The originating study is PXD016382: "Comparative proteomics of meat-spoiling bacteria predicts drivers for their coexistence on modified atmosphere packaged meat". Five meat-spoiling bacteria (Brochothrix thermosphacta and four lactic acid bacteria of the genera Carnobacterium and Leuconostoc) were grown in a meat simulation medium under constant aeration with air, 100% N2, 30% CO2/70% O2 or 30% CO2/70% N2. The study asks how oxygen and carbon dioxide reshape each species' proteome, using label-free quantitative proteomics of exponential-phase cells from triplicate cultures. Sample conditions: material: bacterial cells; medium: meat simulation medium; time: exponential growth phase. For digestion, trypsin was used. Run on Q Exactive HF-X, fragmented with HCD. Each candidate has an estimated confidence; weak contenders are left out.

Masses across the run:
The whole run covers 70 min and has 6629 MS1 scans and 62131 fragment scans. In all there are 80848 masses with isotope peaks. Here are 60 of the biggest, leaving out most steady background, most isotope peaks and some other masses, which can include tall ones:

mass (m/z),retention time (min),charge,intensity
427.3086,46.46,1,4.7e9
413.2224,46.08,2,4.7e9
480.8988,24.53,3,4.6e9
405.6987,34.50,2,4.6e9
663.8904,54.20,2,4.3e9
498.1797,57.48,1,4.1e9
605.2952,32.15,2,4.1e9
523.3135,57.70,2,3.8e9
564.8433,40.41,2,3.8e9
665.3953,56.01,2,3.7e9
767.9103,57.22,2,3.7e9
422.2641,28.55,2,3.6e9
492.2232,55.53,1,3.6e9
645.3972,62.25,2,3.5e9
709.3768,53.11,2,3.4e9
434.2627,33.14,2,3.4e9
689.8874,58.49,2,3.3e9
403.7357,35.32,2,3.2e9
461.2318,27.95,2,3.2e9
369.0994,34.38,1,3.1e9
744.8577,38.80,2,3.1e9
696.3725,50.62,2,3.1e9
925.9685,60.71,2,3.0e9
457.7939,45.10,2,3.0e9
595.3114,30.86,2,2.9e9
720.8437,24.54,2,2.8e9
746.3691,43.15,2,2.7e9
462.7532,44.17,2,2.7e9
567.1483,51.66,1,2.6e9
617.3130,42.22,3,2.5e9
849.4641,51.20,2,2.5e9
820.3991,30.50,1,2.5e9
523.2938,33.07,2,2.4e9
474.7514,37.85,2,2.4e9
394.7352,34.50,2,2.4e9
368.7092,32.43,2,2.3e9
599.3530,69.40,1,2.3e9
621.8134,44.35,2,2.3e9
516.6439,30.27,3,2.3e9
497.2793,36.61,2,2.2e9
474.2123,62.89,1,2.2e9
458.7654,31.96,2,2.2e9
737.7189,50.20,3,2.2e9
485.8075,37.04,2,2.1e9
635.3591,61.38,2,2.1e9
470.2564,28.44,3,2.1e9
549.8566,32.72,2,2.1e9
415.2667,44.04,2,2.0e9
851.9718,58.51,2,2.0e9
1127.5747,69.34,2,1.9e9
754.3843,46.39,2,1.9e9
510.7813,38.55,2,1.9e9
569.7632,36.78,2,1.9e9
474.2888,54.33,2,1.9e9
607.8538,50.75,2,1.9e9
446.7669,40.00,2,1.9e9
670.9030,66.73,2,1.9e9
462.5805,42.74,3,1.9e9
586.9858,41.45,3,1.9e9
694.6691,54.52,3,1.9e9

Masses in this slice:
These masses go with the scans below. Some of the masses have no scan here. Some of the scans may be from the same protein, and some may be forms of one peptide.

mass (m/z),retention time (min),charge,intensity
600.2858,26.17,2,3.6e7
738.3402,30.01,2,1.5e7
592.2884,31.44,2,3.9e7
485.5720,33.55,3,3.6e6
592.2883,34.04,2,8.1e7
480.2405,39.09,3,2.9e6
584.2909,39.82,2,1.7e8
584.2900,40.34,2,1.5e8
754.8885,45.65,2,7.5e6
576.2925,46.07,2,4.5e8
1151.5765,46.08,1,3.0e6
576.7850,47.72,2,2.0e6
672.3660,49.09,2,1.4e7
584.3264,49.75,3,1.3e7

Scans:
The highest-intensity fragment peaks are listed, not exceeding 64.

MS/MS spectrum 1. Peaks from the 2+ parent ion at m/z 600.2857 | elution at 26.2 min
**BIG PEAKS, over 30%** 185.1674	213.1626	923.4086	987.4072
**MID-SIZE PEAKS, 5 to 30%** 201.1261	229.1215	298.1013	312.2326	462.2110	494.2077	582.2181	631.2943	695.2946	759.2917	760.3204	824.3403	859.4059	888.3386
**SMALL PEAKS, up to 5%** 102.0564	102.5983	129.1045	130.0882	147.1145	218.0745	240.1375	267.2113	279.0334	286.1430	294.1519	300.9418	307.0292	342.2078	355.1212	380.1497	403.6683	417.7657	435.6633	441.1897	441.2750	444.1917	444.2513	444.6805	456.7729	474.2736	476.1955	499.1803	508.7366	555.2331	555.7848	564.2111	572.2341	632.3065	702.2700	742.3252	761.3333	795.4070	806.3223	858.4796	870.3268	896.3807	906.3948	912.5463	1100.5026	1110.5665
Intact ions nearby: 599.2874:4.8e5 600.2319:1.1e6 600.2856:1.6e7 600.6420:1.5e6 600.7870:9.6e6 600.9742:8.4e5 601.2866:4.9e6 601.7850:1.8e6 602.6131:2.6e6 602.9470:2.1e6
Likeliest peptide: VIVEGM(+15.99)NMM(+31.99)K - possible; VIVEGM(+15.99)NM(+31.99)MK - possible
The doubt is over which residue is modified.
From: Large ribosomal subunit protein uL24 (rplX, A0AAW9K5I3)
Fragment ions for the leading candidate: immonium E 102.0564 | y_1-H2O 129.1045 | y_1-NH3 130.0882 | y_1 147.1145 | a_2 185.1674 | int. VE-CO 201.1261 | b_2 213.1626 | int. VE 229.1215 | int. VEG 286.1430 | b_3 312.2326 | int. IVE 342.2078 | y_6++ 380.1497 | y_7-H2O++ 435.6633 | y_3 441.1897 | b_4 441.2750 | y_8-CH4SO++ 462.2110 | y_8++ 494.2077 | y_4 555.2331 | y_6-CH4SO 695.2946 | y_5 702.2700 | y_6 759.2917 | y_7-CH4SO 824.3403 | y_7-H2O 870.3268 | y_7 888.3386 | y_8-CH4SO 923.4086 | y_8 987.4072

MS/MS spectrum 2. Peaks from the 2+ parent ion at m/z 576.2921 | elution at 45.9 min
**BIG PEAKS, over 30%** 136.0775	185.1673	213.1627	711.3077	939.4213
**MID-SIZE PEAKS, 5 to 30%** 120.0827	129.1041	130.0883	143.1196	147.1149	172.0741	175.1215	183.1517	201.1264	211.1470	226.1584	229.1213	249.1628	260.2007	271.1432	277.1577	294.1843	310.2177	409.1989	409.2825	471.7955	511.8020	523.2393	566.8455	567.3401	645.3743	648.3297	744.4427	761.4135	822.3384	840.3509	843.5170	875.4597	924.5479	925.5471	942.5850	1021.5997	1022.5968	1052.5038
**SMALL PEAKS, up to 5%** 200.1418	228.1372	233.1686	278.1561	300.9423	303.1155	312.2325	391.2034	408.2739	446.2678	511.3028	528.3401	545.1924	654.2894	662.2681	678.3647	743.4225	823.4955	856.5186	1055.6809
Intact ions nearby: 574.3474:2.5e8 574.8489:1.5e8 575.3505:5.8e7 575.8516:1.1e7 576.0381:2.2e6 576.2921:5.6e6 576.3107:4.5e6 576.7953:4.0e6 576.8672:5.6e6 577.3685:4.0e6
Likeliest peptide: VIVEGMNMMK - confident
From: Large ribosomal subunit protein uL24 (rplX, A0AAW9K5I3)
Fragment ions: y_1-H2O 129.1041 | y_1-NH3 130.0883 | y_1 147.1149 | a_2 185.1673 | int. VE-CO 201.1264 | b_2 213.1627 | int. VE 229.1213 | y_2 278.1561 | int. GMN 303.1155 | b_3 312.2325 | y_3 409.1989 | y_4 523.2393 | y_5 654.2894 | y_6 711.3077 | y_7-H2O 822.3384 | y_7 840.3509 | y_8 939.4213 | y_9 1052.5038

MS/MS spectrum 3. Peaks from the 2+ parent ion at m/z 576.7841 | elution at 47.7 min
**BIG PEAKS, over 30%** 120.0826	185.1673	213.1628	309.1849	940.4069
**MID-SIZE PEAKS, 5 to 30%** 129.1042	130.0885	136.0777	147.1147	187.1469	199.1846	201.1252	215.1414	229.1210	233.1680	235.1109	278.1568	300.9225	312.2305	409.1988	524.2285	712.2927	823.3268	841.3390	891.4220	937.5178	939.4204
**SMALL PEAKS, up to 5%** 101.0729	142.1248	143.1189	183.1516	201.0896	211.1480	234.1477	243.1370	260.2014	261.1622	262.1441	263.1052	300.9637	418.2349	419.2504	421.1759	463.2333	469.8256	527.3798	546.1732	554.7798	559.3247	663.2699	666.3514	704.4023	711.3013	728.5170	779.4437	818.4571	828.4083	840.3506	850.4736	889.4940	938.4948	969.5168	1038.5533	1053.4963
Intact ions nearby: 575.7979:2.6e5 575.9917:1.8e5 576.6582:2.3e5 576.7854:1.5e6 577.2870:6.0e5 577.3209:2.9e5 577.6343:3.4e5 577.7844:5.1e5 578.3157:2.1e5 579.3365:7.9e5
Relative to scan 2, the neutral mass is about 0.98 Da heavier. The peaks in common include scan 2's b_2, b_3, y_1, y_2 and y_3. Shifted by that mass: scan 2's y_4 to 524.2285, y_6 to 712.2927, y_7 to 841.3390, y_8 to 940.4069, y_9 to 1053.4963.
Likeliest peptide: VIVEGMN(+0.98)MMK - confident
From: Large ribosomal subunit protein uL24 (rplX, A0AAW9K5I3)
Fragment ions: y_1-H2O 129.1042 | y_1-NH3 130.0885 | y_1 147.1147 | a_2 185.1673 | int. VE-CO 201.1252 | b_2 213.1628 | int. VE 229.1210 | y_2 278.1568 | b_3 312.2305 | y_3 409.1988 | y_7++ 421.1759 | y_4 524.2285 | y_6 712.2927 | y_7-H2O 823.3268 | y_7 841.3390 | y_8 940.4069 | y_9 1053.4963

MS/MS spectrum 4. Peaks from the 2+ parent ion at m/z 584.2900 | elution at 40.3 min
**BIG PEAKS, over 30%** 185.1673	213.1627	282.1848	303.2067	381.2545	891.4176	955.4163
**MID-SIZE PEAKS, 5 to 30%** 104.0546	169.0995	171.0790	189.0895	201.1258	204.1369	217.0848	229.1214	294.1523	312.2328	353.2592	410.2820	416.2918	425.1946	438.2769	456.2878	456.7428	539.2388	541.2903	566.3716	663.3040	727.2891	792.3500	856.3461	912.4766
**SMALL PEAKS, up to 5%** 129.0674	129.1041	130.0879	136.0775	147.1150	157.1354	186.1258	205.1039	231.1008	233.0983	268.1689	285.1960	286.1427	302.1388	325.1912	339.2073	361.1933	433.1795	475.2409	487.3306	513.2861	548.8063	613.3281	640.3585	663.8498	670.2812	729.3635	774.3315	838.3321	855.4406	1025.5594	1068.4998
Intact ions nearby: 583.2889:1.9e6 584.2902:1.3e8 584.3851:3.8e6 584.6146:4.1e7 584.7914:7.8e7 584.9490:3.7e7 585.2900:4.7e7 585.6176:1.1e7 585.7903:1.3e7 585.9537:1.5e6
Relative to scan 2, this peptide measures about 16.00 Da heavier. Recurring here: scan 2's b_2, b_3 and y_1. Moved by the same mass: scan 2's y_2 to 294.1523, y_3 to 425.1946, y_4 to 539.2388, y_5 to 670.2812, y_7 to 856.3461.
Likeliest peptide: VIVEGMNMM(+15.99)K - probable
From: Large ribosomal subunit protein uL24 (rplX, A0AAW9K5I3)
Fragment ions: immonium M 104.0546 | y_1-H2O 129.1041 | y_1-NH3 130.0879 | y_1 147.1150 | a_2 185.1673 | int. VE-CO 201.1258 | b_2 213.1627 | int. VE 229.1214 | int. VEG 286.1427 | y_2 294.1523 | b_3 312.2328 | y_3-CH4SO 361.1933 | y_3 425.1946 | y_4-CH4SO 475.2409 | y_4 539.2388 | y_6-CH4SO 663.3040 | y_5 670.2812 | y_7-CH4SO 792.3500 | y_7-H2O 838.3321 | y_7 856.3461 | y_8-CH4SO 891.4176 | y_8 955.4163 | y_9 1068.4998

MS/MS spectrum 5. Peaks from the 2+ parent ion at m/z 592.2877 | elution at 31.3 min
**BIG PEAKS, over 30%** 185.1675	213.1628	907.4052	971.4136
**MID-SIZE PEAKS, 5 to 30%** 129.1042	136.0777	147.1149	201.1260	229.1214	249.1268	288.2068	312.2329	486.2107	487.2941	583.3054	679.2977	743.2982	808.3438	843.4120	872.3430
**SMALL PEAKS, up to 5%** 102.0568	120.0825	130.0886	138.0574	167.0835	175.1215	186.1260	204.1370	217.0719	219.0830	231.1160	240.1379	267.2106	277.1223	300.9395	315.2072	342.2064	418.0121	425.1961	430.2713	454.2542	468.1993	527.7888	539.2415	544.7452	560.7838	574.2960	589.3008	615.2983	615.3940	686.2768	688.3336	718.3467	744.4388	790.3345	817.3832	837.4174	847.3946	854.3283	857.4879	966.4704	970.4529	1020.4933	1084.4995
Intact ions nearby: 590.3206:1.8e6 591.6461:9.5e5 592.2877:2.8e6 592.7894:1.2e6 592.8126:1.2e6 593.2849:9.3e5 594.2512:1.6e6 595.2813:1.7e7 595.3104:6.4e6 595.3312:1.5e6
Against scan 4, this peptide measures about 16.00 Da heavier. Recurring here: scan 4's b_2, b_3, y_1, y_3 and y_4. Shifted by that mass: scan 4's y_5 to 686.2768, y_7 to 872.3430, y_8 to 971.4136, y_9 to 1084.4995.
Likeliest peptide: VIVEGM(+15.99)NMM(+15.99)K - possible; VIVEGM(+15.99)NM(+15.99)MK - possible
The doubt is over which residue is modified.
From: Large ribosomal subunit protein uL24 (rplX, A0AAW9K5I3)
Fragment ions for the leading candidate: immonium E 102.0568 | y_1-H2O 129.1042 | y_1-NH3 130.0886 | y_1 147.1149 | a_2 185.1675 | int. VE-CO 201.1260 | b_2 213.1628 | int. VE 229.1214 | y_2-NH3 277.1223 | b_3 312.2329 | int. IVE 342.2064 | y_3 425.1961 | y_8++ 486.2107 | y_4 539.2415 | y_6-CH4SO 679.2977 | y_5 686.2768 | y_6 743.2982 | y_7-CH4SO 808.3438 | y_7-H2O 854.3283 | y_7 872.3430 | y_8 971.4136 | y_9-CH4SO 1020.4933 | y_9 1084.4995

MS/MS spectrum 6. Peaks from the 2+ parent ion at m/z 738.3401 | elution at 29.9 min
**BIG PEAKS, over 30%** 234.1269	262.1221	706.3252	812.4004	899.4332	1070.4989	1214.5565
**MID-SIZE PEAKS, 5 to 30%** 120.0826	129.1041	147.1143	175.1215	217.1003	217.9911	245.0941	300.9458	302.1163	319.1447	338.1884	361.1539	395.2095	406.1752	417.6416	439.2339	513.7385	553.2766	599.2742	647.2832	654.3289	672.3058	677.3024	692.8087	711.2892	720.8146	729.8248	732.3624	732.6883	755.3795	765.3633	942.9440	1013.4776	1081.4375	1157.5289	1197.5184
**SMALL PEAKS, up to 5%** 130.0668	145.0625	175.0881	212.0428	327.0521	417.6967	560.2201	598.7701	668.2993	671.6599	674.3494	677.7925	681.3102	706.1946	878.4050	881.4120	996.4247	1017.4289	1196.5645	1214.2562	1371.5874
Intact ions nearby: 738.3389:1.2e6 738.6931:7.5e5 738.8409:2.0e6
Likeliest peptide: NFGSGNSGTTNTYR - confident
From: Glycerol-3-phosphate acyltransferase (plsY, A0AAW9JY20)
Fragment ions: immonium F 120.0826 | int. GS 145.0625 | y_1 175.1215 | a_2 234.1269 | b_2-NH3 245.0941 | b_2 262.1221 | b_3-NH3 302.1163 | b_3 319.1447 | y_2 338.1884 | b_4 406.1752 | y_3 439.2339 | y_4 553.2766 | b_6-NH3 560.2201 | y_12-H2O++ 598.7701 | y_12-NH3++ 599.2742 | y_5 654.3289 | y_13-H2O++ 672.3058 | y_13++ 681.3102 | precursor-NH3++ 729.8248 | y_6 755.3795 | y_7 812.4004 | y_8-H2O 881.4120 | y_8 899.4332 | y_9 1013.4776 | y_10 1070.4989 | y_11 1157.5289 | y_12-NH3 1197.5184 | y_12 1214.5565

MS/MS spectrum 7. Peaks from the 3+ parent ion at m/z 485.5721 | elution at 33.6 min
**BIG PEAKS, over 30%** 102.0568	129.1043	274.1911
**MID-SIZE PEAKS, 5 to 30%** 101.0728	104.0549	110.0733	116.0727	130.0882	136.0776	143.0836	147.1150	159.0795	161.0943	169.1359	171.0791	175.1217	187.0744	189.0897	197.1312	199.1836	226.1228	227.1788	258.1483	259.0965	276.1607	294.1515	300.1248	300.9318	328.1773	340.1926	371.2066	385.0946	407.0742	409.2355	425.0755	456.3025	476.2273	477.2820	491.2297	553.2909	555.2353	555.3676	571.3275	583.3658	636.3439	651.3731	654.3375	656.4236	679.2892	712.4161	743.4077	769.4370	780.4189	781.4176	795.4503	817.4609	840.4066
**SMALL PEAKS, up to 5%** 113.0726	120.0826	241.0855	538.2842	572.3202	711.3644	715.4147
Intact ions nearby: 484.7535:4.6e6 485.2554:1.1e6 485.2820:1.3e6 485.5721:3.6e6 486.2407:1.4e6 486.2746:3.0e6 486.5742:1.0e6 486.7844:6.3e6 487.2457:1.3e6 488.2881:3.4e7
Likeliest peptide: DRVIVEGMNM(+15.99)M(+15.99)K - likely; DRVIVEGM(+15.99)NMM(+15.99)K - unlikely
The doubt is over which residue is modified.
From: Large ribosomal subunit protein uL24 (rplX, A0AAW9K5I3)
Fragment ions for the leading candidate: immonium E 102.0568 | immonium M 104.0549 | y_1-H2O 129.1043 | y_1-NH3 130.0882 | y_1 147.1150 | y_2 294.1515 | b_3 371.2066 | y_4 555.2353 | a_5 555.3676 | b_5 583.3658 | b_6 712.4161 | b_7 769.4370

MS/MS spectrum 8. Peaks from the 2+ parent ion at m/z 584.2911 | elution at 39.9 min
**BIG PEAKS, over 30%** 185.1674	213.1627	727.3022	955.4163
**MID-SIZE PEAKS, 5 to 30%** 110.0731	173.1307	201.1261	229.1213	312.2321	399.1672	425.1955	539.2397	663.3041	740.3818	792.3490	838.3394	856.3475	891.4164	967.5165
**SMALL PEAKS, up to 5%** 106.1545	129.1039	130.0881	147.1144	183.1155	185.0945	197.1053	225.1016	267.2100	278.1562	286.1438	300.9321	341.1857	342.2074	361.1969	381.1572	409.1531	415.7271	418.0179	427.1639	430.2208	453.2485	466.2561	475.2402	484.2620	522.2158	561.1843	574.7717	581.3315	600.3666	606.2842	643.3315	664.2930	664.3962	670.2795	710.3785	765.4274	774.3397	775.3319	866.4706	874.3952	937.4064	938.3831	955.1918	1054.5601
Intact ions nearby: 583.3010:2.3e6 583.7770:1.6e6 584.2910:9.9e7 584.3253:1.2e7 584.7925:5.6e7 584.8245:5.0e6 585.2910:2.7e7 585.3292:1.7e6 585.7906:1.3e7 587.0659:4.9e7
The same precursor as scan 4 and at about the same time. A modification may sit on another residue here, which would move the fragments between the two sites. Recurring here: that scan's b_2, b_3, y_1, y_3, y_4, y_5, y_7 and y_8.
Likeliest peptide: VIVEGMNM(+15.99)MK - probable; VIVEGMNMM(+15.99)K - unlikely
The doubt is over which residue is modified.
From: Large ribosomal subunit protein uL24 (rplX, A0AAW9K5I3)
Fragment ions for the leading candidate: y_1-H2O 129.1039 | y_1-NH3 130.0881 | y_1 147.1144 | a_2 185.1674 | int. VE-CO 201.1261 | b_2 213.1627 | int. VE 229.1213 | y_2 278.1562 | int. VEG 286.1438 | b_3 312.2321 | int. IVE 342.2074 | y_3-CH4SO 361.1969 | y_3 425.1955 | y_4-CH4SO 475.2402 | y_4-NH3 522.2158 | y_4 539.2397 | y_5-CH4SO 606.2842 | y_6-CH4SO 663.3041 | y_5 670.2795 | y_6 727.3022 | y_7-CH4SO 792.3490 | y_7-H2O 838.3394 | y_7 856.3475 | y_8-CH4SO 891.4164 | y_8-H2O 937.4064 | y_8-NH3 938.3831 | y_8 955.4163

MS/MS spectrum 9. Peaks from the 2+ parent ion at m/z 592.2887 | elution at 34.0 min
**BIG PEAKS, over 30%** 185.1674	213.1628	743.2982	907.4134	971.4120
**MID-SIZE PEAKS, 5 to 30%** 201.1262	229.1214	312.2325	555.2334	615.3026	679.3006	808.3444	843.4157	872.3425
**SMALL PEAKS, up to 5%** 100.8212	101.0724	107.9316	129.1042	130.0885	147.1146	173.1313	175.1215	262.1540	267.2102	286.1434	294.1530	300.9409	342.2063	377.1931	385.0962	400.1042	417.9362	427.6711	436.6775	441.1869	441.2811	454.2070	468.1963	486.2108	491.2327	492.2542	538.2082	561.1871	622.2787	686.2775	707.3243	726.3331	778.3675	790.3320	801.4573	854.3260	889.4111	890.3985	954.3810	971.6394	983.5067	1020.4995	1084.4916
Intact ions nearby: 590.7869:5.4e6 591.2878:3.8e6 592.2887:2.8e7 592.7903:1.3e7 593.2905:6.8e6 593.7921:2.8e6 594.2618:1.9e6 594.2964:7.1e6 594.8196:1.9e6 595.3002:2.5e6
Relative to scan 8, the neutral mass is about 16.00 Da heavier. The peaks in common include that scan's b_2, b_3 and y_1. Moved by the same mass: that scan's y_2 to 294.1530, y_3 to 441.1869, y_4 to 555.2334, y_5 to 686.2775, y_6 to 743.2982.
Likeliest peptide: VIVEGMNM(+15.99)M(+15.99)K - confident
From: Large ribosomal subunit protein uL24 (rplX, A0AAW9K5I3)
Fragment ions: y_1-H2O 129.1042 | y_1-NH3 130.0885 | y_1 147.1146 | a_2 185.1674 | int. VE-CO 201.1262 | b_2 213.1628 | int. VE 229.1214 | int. VEG 286.1434 | y_2 294.1530 | b_3 312.2325 | int. IVE 342.2063 | y_3-CH4SO 377.1931 | y_7-H2O++ 427.6711 | y_7++ 436.6775 | y_3 441.1869 | b_4 441.2811 | y_8-CH4SO++ 454.2070 | y_8++ 486.2108 | y_4-CH4SO 491.2327 | y_4-NH3 538.2082 | y_4 555.2334 | y_5-CH4SO 622.2787 | y_6-CH4SO 679.3006 | y_5 686.2775 | y_6 743.2982 | y_7-CH4SO 808.3444 | y_7-H2O 854.3260 | y_7 872.3425 | y_8-CH4SO 907.4134 | y_8-NH3 954.3810 | y_8 971.4120 | y_9-CH4SO 1020.4995 | y_9 1084.4916

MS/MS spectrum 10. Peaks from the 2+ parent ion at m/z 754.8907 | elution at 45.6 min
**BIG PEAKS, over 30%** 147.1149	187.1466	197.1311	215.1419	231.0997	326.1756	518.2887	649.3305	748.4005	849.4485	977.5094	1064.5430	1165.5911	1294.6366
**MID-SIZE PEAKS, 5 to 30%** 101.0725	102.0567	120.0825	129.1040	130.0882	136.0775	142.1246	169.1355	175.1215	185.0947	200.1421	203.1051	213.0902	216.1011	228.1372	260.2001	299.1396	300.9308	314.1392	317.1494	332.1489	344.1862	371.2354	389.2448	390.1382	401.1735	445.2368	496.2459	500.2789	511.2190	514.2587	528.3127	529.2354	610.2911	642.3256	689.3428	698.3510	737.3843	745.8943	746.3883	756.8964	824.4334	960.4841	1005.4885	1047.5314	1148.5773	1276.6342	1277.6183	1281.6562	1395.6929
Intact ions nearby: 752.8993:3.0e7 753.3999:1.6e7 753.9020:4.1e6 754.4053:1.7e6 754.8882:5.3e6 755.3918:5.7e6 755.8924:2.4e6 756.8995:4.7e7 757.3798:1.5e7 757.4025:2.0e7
Likeliest peptide: ITETSQTVMEELK - confident
From: ABC transporter permease (RAK27_02770, A0AAW9K5H2)
Fragment ions: immonium Q 101.0725 | immonium E 102.0567 | y_1-H2O 129.1040 | y_1-NH3 130.0882 | y_1 147.1149 | a_2 187.1466 | b_2-H2O 197.1311 | int. TE-CO 203.1051 | int. TE-H2O 213.0902 | b_2 215.1419 | int. SQ 216.1011 | int. TE 231.0997 | y_2 260.2001 | int. TSQ-H2O 299.1396 | int. TET-H2O 314.1392 | int. TSQ 317.1494 | b_3-H2O 326.1756 | int. TET 332.1489 | b_3 344.1862 | y_3-H2O 371.2354 | y_3 389.2448 | int. MEE 390.1382 | b_4 445.2368 | y_4-H2O 500.2789 | b_5-H2O 514.2587 | y_4 518.2887 | y_5 649.3305 | y_12-H2O++ 689.3428 | y_12++ 698.3510 | y_6 748.4005 | y_7 849.4485 | y_8-NH3 960.4841 | y_8 977.5094 | y_9 1064.5430 | y_10 1165.5911 | y_11-H2O 1276.6342 | y_11-NH3 1277.6183 | y_11 1294.6366 | y_12 1395.6929

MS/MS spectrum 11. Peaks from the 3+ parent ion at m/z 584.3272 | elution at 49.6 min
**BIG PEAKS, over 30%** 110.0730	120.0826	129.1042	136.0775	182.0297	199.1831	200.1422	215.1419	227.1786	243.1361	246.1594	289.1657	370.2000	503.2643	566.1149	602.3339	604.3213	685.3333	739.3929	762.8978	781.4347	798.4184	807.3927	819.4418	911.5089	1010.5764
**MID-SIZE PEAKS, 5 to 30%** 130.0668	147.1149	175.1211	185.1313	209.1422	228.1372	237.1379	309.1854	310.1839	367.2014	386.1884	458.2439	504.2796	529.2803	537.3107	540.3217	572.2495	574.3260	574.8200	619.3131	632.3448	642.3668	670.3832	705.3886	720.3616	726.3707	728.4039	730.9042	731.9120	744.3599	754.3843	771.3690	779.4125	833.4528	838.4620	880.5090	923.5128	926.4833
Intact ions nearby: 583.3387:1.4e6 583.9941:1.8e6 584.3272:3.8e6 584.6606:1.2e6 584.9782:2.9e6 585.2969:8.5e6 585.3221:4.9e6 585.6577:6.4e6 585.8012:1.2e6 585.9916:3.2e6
Likeliest peptide: ILDGTENKVPFGLGYK - confident
From: Glycerol-3-phosphate acyltransferase (plsY, A0AAW9JY20)
Fragment ions: immonium F 120.0826 | y_1-H2O 129.1042 | immonium Y 136.0775 | y_1 147.1149 | a_2 199.1831 | b_2 227.1786 | int. GLG 228.1372 | y_2 310.1839 | y_3 367.2014 | y_5 537.3107 | y_13++ 705.3886 | y_14-NH3++ 754.3843 | y_14++ 762.8978 | y_7 781.4347 | y_15++ 819.4418 | y_8 880.5090

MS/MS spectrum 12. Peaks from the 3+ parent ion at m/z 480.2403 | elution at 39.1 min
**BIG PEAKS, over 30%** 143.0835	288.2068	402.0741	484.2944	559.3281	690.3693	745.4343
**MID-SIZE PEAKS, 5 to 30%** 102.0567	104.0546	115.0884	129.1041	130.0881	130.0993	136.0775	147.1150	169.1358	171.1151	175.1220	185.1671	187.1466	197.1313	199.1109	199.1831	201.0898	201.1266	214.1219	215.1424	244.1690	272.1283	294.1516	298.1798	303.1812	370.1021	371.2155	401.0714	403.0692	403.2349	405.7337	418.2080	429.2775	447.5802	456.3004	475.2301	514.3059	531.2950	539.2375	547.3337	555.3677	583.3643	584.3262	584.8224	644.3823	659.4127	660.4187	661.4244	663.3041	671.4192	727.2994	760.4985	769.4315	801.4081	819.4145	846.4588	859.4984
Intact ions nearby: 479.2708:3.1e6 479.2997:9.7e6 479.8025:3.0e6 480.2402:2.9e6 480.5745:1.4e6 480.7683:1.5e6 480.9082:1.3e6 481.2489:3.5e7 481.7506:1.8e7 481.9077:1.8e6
Relative to scan 8, the neutral mass is about 271.13 Da heavier. Shared peaks include that scan's y_1, y_4 and y_6. Moved by the same mass: scan 8's b_2 to 484.2944 (b_4 here), b_3 to 583.3643 (b_5 here).
Likeliest peptide: DRVIVEGMNMM(+15.99)K - likely; DRVIVEGMNM(+15.99)MK - unlikely
The doubt is over which residue is modified.
From: Large ribosomal subunit protein uL24 (rplX, A0AAW9K5I3)
Fragment ions for the leading candidate: immonium E 102.0567 | immonium M 104.0546 | y_1-H2O 129.1041 | y_1-NH3 130.0881 | y_1 147.1150 | y_2 294.1516 | a_4 456.3004 | b_4 484.2944 | y_4 539.2375 | a_5 555.3677 | b_5 583.3643 | y_6-CH4SO 663.3041 | y_6 727.2994 | b_7 769.4315
Likely co-fragmented peptide: LTTIIDQR [z=2] - y_1 175.1220 | b_2 215.1424 | y_2 303.1812 | y_3 418.2080 | b_4 429.2775 | y_4 531.2950 | y_5 644.3823 | y_6 745.4343

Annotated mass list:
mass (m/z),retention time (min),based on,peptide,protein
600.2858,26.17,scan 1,VIVEGM(+15.99)NMM(+31.99)K (site uncertain),rplX
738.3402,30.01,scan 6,NFGSGNSGTTNTYR,plsY
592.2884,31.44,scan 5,VIVEGM(+15.99)NMM(+15.99)K (site uncertain),rplX
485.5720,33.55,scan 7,DRVIVEGMNM(+15.99)M(+15.99)K (site uncertain),rplX
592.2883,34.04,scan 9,VIVEGMNM(+15.99)M(+15.99)K,rplX
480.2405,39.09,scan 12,DRVIVEGMNMM(+15.99)K (site uncertain),rplX
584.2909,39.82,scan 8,VIVEGMNM(+15.99)MK (site uncertain),rplX
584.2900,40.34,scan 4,VIVEGMNMM(+15.99)K,rplX
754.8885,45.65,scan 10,ITETSQTVMEELK,ABC transporter permease (A0AAW9K5H2)
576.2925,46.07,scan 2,VIVEGMNMMK,rplX
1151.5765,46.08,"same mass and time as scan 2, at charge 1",VIVEGMNMMK,rplX
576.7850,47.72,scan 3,VIVEGMN(+0.98)MMK,rplX
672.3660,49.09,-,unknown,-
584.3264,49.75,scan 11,ILDGTENKVPFGLGYK,plsY

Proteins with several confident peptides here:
- Scans 1, 2, 3, 4, 5, 7, 8, 9 and 12: 2 peptides of Large ribosomal subunit protein uL24 (rplX, A0AAW9K5I3). These scans cover residues 31-42 of its 103 residues.
- Scans 6 and 11: 2 peptides of Glycerol-3-phosphate acyltransferase (plsY, A0AAW9JY20). These scans cover residues 47-60 and 196-211 of its 217 residues.